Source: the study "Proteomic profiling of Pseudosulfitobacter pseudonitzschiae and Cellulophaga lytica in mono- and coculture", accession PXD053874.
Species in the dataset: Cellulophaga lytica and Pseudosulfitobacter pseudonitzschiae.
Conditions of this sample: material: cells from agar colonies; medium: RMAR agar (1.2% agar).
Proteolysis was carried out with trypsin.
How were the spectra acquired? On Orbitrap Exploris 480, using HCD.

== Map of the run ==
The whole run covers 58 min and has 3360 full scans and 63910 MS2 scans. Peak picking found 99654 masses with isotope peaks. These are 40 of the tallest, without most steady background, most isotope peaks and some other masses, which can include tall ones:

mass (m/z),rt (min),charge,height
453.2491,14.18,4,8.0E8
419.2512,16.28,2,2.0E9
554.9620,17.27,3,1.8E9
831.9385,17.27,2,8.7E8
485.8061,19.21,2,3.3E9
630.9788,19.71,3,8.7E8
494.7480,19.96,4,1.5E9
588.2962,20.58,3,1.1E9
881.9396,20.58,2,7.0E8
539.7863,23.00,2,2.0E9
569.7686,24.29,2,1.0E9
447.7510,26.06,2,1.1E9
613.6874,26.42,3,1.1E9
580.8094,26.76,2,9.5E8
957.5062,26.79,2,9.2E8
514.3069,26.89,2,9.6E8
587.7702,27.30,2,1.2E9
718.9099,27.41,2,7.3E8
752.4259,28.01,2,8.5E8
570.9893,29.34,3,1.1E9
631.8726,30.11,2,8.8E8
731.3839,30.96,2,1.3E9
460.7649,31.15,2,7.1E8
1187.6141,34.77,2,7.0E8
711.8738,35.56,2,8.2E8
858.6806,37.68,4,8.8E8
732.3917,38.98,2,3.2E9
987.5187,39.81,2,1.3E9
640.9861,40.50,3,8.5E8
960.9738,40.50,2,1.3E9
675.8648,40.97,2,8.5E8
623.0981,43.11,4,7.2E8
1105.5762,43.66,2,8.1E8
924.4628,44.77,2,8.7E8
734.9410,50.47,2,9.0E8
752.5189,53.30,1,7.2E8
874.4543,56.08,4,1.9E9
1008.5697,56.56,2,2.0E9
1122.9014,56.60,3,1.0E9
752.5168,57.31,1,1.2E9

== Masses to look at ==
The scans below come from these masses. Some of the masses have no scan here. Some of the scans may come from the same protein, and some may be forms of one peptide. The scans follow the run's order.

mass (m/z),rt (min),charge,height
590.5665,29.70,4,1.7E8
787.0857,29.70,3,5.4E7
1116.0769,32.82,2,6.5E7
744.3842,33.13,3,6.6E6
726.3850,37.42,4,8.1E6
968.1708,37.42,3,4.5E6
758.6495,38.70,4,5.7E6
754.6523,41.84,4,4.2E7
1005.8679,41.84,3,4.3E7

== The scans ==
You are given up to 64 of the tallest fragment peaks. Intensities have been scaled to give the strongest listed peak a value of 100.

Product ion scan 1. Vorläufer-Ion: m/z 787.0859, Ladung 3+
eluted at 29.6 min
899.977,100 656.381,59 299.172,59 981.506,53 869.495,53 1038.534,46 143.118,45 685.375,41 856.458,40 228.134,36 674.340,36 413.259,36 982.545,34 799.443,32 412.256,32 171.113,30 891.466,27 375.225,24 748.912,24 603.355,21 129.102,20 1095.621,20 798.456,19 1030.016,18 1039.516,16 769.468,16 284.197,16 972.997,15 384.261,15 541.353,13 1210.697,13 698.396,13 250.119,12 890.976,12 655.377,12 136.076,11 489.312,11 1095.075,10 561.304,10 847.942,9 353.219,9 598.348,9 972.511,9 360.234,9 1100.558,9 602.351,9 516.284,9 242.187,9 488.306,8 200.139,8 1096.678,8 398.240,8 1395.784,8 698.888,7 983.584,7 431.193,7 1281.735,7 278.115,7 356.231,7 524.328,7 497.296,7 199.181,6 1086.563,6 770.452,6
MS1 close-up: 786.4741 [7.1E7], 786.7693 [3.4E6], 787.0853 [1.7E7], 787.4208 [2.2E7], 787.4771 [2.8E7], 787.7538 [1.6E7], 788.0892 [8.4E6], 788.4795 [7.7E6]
First choice: GILNYSNTTNADLIAISTHGRK (0.99)
Explained peaks: 129.102 = y1-H2O, 136.076 = immonium Y, 143.118 = a2, 171.113 = b2, 200.139 = LN-CO internal, 228.134 = LN internal, 250.119 = NY-CO internal, 278.115 = NY internal, 284.197 = b3, 360.234 = y3, 398.240 = b4, 497.296 = y4, 561.304 = b5, 598.348 = y5, 685.375 = y6, 698.396 = y13 2+, 748.912 = y14 2+, 798.456 = y7, 799.443 = y15 2+, 847.942 = y16-NH3 2+, 856.458 = y16 2+, 869.495 = y8, 890.976 = y17-H2O 2+, 891.466 = y17-NH3 2+, 899.977 = y17 2+, 972.511 = y18-H2O 2+, 972.997 = y18-NH3 2+, 981.506 = y18 2+, 1030.016 = y19-NH3 2+, 1038.534 = y19 2+, 1086.563 = y20-NH3 2+, 1095.075 = y20 2+, 1210.697 = y11, 1281.735 = y12, 1395.784 = y13

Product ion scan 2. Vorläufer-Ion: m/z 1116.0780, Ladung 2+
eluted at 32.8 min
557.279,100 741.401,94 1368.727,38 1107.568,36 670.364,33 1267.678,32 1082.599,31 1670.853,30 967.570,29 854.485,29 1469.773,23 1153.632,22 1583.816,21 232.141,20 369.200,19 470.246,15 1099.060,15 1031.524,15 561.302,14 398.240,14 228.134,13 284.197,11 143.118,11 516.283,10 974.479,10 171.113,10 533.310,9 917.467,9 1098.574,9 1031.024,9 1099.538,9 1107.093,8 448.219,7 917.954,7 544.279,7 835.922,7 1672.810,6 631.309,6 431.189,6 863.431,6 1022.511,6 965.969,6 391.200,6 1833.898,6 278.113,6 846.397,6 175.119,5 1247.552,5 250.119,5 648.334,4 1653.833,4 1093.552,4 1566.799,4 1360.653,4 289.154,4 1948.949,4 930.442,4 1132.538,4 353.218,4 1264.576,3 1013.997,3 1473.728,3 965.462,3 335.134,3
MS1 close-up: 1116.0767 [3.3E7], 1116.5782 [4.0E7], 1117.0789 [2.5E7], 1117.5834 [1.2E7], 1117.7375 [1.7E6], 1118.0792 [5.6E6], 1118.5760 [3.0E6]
Against scan 1, this peptide measures about 128.09 Da lighter. The peaks in common include scan 1's b2, b3, b4 and b5. Moved by the same mass: that scan's y3 to 232.141 (y2 here), y4 to 369.200 (y3 here), y5 to 470.246 (y4 here), y6 to 557.279 (y5 here), y7 to 670.364 (y6 here).
First choice: GILNYSNTTNADLIAISTHGR (0.99)
Explained peaks: 143.118 = a2, 171.113 = b2, 175.119 = y1, 228.134 = LN internal, 232.141 = y2, 250.119 = NY-CO internal, 278.113 = NY internal, 284.197 = b3, 369.200 = y3, 391.200 = LNY internal, 398.240 = b4, 431.189 = NTTN internal, 470.246 = y4, 533.310 = a5, 544.279 = b5-NH3, 557.279 = y5, 561.302 = b5, 631.309 = b6-NH3, 648.334 = b6, 670.364 = y6, 741.401 = y7, 835.922 = y16 2+, 846.397 = b8-NH3, 854.485 = y8, 863.431 = b8, 917.467 = y17 2+, 965.969 = y18-NH3 2+, 967.570 = y9, 974.479 = y18 2+, 1022.511 = y19-NH3 2+, 1031.024 = y19 2+, 1031.524 = y19 2+ isotope, 1082.599 = y10, 1107.568 = parent-NH3 2+, 1132.538 = b11-NH3, 1153.632 = y11, 1247.552 = b12-NH3, 1264.576 = b12, 1267.678 = y12, 1368.727 = y13, 1469.773 = y14, 1473.728 = b14-NH3, 1566.799 = y15-NH3, 1583.816 = y15, 1653.833 = y16-NH3, 1670.853 = y16, 1833.898 = y17

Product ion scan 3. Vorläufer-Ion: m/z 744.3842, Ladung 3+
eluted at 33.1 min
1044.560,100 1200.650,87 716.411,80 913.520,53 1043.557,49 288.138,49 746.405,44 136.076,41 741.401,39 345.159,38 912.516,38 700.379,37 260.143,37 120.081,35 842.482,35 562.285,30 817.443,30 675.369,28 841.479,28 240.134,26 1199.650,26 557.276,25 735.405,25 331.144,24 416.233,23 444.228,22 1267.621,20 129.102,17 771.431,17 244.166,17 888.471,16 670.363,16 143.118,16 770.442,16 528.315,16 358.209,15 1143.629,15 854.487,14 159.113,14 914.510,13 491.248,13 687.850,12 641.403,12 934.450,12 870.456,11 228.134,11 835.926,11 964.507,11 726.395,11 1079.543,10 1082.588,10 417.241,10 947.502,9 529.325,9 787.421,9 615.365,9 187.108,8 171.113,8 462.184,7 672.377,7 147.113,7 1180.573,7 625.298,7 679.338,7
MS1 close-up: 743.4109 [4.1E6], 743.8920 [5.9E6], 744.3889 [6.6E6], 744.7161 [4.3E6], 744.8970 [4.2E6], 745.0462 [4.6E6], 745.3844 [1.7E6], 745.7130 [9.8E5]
The same neutral mass as scan 2, in a different charge state and at about the same time. Recurring here: that scan's b2, y5, y6, y7, y8, y10 and y16 2+.
First choice: GILNYSNTTNADLIAISTHGR (0.90)
Explained peaks: 136.076 = immonium Y, 143.118 = a2, 171.113 = b2, 557.276 = y5, 670.363 = y6, 741.401 = y7, 835.926 = y16 2+, 854.487 = y8, 1082.588 = y10

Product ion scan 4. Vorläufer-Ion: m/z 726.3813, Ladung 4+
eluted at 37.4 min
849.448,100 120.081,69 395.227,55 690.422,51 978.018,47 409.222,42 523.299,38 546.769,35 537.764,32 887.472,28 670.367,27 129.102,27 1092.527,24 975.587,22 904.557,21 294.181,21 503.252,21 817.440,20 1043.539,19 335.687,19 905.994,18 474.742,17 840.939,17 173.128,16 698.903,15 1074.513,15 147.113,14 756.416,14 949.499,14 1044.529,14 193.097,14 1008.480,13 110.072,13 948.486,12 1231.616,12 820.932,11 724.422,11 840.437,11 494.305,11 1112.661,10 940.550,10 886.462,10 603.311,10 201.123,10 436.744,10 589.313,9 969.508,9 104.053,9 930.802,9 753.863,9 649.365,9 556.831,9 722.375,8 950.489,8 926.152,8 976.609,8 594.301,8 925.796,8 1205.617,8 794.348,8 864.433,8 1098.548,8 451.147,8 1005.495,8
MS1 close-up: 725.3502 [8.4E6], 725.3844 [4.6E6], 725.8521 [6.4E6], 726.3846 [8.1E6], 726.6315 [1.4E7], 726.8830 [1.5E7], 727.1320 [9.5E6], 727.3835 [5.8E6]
First choice: KGLSHFFMGSIGEDVANHATIPVVTFK (0.99)
Explained peaks: 104.053 = immonium M, 110.072 = immonium H, 120.081 = immonium F, 129.102 = y1-H2O, 147.113 = y1, 173.128 = LS-CO internal, 201.123 = LS internal, 294.181 = y2, 335.687 = b6 2+, 395.227 = y3, 409.222 = b7 2+, 474.742 = b8 2+, 494.305 = y4, 503.252 = b9 2+, 523.299 = b5, 537.764 = b10-H2O 2+, 546.769 = b10 2+, 556.831 = y10 2+, 594.301 = b11-H2O 2+, 603.311 = b11 2+, 649.365 = y12 2+, 670.367 = b6, 690.422 = y6, 698.903 = y13 2+, 753.863 = b14 2+, 756.416 = y14 2+, 817.440 = b7, 820.932 = y15 2+, 840.437 = y16-H2O 2+, 840.939 = y16-NH3 2+, 849.448 = y16 2+, 904.557 = y8, 905.994 = y17 2+, 948.486 = b8, 949.499 = y18 2+, 969.508 = y19-NH3 2+, 975.587 = y9, 978.018 = y19 2+, 1005.495 = b9, 1043.539 = y20 2+, 1074.513 = b10-H2O, 1092.527 = b10, 1098.548 = b21-NH3 2+, 1112.661 = y10, 1205.617 = b11

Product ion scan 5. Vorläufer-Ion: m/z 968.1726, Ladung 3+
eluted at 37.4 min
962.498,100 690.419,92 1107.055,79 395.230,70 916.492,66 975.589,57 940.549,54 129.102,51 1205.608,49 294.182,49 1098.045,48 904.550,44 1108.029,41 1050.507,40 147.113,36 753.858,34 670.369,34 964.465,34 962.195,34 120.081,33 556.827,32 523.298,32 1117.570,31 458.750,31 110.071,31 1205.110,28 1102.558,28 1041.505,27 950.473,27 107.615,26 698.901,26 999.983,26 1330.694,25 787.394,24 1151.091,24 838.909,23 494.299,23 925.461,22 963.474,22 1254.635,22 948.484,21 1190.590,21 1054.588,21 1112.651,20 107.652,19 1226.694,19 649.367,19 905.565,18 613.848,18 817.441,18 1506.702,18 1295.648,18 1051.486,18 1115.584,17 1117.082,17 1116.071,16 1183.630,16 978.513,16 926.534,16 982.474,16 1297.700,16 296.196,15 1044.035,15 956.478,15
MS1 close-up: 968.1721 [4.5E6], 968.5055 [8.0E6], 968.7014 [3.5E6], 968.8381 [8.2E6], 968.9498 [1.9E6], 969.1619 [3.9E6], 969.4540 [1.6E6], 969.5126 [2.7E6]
Same neutral mass as scan 4, at another charge and at about the same time. The peaks in common include that scan's y4, y6, y8, y9, y10, y10 2+, y12 2+ and y13 2+.
First choice: KGLSHFFMGSIGEDVANHATIPVVTFK (0.99)
Explained peaks: 110.071 = immonium H, 120.081 = immonium F, 129.102 = y1-H2O, 147.113 = y1, 294.182 = y2, 296.196 = PVV internal, 395.230 = y3, 494.299 = y4, 523.298 = b5, 556.827 = y10 2+, 613.848 = y11 2+, 649.367 = y12 2+, 670.369 = b6, 690.419 = y6, 698.901 = y13 2+, 753.858 = b14 2+, 817.441 = b7, 838.909 = b16 2+, 904.550 = y8, 948.484 = b8, 962.498 = parent-NH3 3+, 964.465 = b18 2+, 975.589 = y9, 999.983 = b19 2+, 1041.505 = b20-H2O 2+, 1050.507 = b20 2+, 1098.045 = b21-H2O 2+, 1107.055 = b21 2+, 1112.651 = y10, 1117.082 = y21 2+, 1190.590 = y22 2+, 1205.110 = b23 2+, 1205.608 = b11, 1226.694 = y11, 1254.635 = b24 2+, 1506.702 = b14

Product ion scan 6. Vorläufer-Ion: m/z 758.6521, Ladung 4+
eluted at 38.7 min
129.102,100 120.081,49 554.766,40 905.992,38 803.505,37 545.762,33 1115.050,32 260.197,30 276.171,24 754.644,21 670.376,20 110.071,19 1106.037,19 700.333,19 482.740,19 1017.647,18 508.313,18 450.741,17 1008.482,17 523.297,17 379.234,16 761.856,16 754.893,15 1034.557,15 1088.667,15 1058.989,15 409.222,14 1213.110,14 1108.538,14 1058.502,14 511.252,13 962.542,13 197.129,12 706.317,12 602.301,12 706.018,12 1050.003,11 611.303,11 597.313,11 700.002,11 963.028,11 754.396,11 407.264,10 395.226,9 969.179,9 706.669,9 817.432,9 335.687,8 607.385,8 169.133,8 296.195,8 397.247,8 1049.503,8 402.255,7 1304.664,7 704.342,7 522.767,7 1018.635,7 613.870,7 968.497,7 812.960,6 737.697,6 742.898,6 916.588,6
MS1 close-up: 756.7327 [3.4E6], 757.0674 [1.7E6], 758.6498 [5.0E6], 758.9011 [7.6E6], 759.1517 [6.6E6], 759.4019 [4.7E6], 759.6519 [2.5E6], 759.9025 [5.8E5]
Relative to scan 4, the neutral mass is about 129.08 Da heavier. The peaks in common include scan 4's b5, b6, b6 2+, b7 and b7 2+. Shifted by that mass, divided by the ion's charge: that scan's b10 2+ to 611.303 (b11 2+ here).
First choice: KGLSHFFM[Oxidation]GSIGEDVANHATIPVVTFKI (0.99)
Explained peaks: 110.071 = immonium H, 120.081 = immonium F, 169.133 = PV-CO internal, 197.129 = PV internal, 260.197 = y2, 276.171 = FK internal, 296.195 = PVV internal, 335.687 = b6 2+, 397.247 = PVVT internal, 402.255 = y7 2+, 407.264 = y3, 409.222 = b7 2+, 482.740 = b8 2+, 508.313 = y4, 511.252 = b9 2+, 523.297 = b5, 545.762 = b10-H2O 2+, 554.766 = b10 2+, 602.301 = b11-H2O 2+, 607.385 = y5, 611.303 = b11 2+, 670.376 = b6, 704.342 = b13 2+, 754.396 = parent-NH3 4+, 754.644 = parent-NH3 4+ isotope, 754.893 = parent-NH3 4+ 2nd isotope, 761.856 = b14 2+, 803.505 = y7, 812.960 = y15 2+, 817.432 = b7, 905.992 = y17 2+, 916.588 = y8, 962.542 = y18 2+, 968.497 = y27 3+, 1017.647 = y9, 1034.557 = y20 2+, 1049.503 = b20-H2O 2+, 1050.003 = b20-NH3 2+, 1058.502 = b20 2+, 1088.667 = y10, 1106.037 = b21-H2O 2+, 1108.538 = b10, 1115.050 = b21 2+, 1213.110 = b23 2+, 1304.664 = b25-NH3 2+

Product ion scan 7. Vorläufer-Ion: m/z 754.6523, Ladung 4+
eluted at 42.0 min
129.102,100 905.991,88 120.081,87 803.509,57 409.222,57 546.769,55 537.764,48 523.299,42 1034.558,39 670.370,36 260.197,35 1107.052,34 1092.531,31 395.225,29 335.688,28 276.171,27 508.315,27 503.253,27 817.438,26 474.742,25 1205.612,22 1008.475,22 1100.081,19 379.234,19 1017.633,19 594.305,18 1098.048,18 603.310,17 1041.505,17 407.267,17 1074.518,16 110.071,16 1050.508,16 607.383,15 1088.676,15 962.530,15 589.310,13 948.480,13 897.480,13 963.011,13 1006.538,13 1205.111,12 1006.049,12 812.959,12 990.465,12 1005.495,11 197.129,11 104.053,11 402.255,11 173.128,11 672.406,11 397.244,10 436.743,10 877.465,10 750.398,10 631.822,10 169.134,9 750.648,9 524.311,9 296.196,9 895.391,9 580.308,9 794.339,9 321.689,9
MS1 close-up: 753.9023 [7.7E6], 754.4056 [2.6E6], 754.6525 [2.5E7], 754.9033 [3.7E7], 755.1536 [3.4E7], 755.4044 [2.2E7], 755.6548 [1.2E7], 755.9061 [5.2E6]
Relative to scan 6, the neutral mass is about 16.00 Da lighter. Recurring here: scan 6's y7, y7 2+, y9, y10, y15 2+, y17 2+, y18 2+ and y20 2+. Shifted by that mass, divided by the ion's charge: that scan's b8 2+ to 474.742, b9 2+ to 503.253, b10 to 1092.531, b10 2+ to 546.769, b11 2+ to 603.310.
First choice: KGLSHFFMGSIGEDVANHATIPVVTFKI (0.99)
Explained peaks: 104.053 = immonium M, 110.071 = immonium H, 120.081 = immonium F, 169.134 = PV-CO internal, 197.129 = PV internal, 260.197 = y2, 276.171 = FK internal, 296.196 = PVV internal, 335.688 = b6 2+, 397.244 = PVVT internal, 402.255 = y7 2+, 407.267 = y3, 409.222 = b7 2+, 474.742 = b8 2+, 503.253 = b9 2+, 508.315 = y4, 523.299 = b5, 537.764 = b10-H2O 2+, 546.769 = b10 2+, 594.305 = b11-H2O 2+, 603.310 = b11 2+, 607.383 = y5, 631.822 = b12 2+, 670.370 = b6, 672.406 = PVVTFK internal, 750.398 = parent-NH3 4+, 750.648 = parent-NH3 4+ isotope, 803.509 = y7, 812.959 = y15 2+, 817.438 = b7, 897.480 = y17-NH3 2+, 905.991 = y17 2+, 948.480 = b8, 962.530 = y18 2+, 1005.495 = b9, 1006.049 = y19 2+, 1017.633 = y9, 1034.558 = y20 2+, 1041.505 = b20-H2O 2+, 1050.508 = b20 2+, 1074.518 = b10-H2O, 1088.676 = y10, 1092.531 = b10, 1098.048 = b21-H2O 2+, 1100.081 = y21 2+, 1107.052 = b21 2+, 1205.111 = b23 2+, 1205.612 = b11

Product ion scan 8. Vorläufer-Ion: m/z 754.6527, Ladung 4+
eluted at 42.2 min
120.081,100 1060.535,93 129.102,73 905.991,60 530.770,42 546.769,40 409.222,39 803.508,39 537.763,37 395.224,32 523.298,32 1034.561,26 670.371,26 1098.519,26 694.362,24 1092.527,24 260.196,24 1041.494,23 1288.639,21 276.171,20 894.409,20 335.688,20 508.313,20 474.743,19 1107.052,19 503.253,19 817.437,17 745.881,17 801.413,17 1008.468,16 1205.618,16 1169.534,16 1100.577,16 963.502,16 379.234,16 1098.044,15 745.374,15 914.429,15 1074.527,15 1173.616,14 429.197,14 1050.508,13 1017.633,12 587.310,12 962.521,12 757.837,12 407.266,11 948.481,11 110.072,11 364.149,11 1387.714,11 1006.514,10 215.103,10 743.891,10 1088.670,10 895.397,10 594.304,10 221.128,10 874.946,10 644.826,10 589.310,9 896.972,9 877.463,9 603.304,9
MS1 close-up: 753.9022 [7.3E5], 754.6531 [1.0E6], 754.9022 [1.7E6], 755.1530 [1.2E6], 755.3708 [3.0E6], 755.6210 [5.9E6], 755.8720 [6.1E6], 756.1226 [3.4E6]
Same precursor as scan 7 and at about the same time. The peaks in common include that scan's y3, y4, y7, y9, y10, y17 2+, y18 2+ and y20 2+.
First choice: KGLSHFFMGSIGEDVANHATIPVVTFKI (0.99)
Explained peaks: 110.072 = immonium H, 120.081 = immonium F, 215.103 = DV internal, 260.196 = y2, 276.171 = FK internal, 335.688 = b6 2+, 407.266 = y3, 409.222 = b7 2+, 474.743 = b8 2+, 503.253 = b9 2+, 508.313 = y4, 523.298 = b5, 537.763 = b10-H2O 2+, 546.769 = b10 2+, 594.304 = b11-H2O 2+, 603.304 = b11 2+, 670.371 = b6, 803.508 = y7, 817.437 = b7, 896.972 = y17-H2O 2+, 905.991 = y17 2+, 948.481 = b8, 962.521 = y18 2+, 1017.633 = y9, 1034.561 = y20 2+, 1041.494 = b20-H2O 2+, 1050.508 = b20 2+, 1074.527 = b10-H2O, 1088.670 = y10, 1092.527 = b10, 1098.044 = b21-H2O 2+, 1098.519 = b21-NH3 2+, 1107.052 = b21 2+, 1173.616 = y22 2+, 1205.618 = b11

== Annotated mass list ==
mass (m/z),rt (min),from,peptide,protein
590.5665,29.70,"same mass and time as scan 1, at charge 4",GILNYSNTTNADLIAISTHGRK,UspA domain-containing protein (F0RFQ8)
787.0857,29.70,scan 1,GILNYSNTTNADLIAISTHGRK,UspA domain-containing protein (F0RFQ8)
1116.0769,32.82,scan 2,GILNYSNTTNADLIAISTHGR,UspA domain-containing protein (F0RFQ8)
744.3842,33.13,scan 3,GILNYSNTTNADLIAISTHGR,UspA domain-containing protein (F0RFQ8)
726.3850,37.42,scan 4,KGLSHFFMGSIGEDVANHATIPVVTFK,UspA domain-containing protein (F0RFQ8)
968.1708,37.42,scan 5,KGLSHFFMGSIGEDVANHATIPVVTFK,UspA domain-containing protein (F0RFQ8)
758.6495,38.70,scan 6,KGLSHFFM[Oxidation]GSIGEDVANHATIPVVTFKI,UspA domain-containing protein (F0RFQ8)
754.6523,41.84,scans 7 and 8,KGLSHFFMGSIGEDVANHATIPVVTFKI,UspA domain-containing protein (F0RFQ8)
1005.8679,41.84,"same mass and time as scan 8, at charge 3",KGLSHFFMGSIGEDVANHATIPVVTFKI,UspA domain-containing protein (F0RFQ8)

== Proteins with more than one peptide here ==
- Scans 1, 2, 3, 4, 5, 6, 7 and 8: 4 peptides of UspA domain-containing protein (Celly_2212, F0RFQ8). These scans cover residues 224-272 of its 272 residues.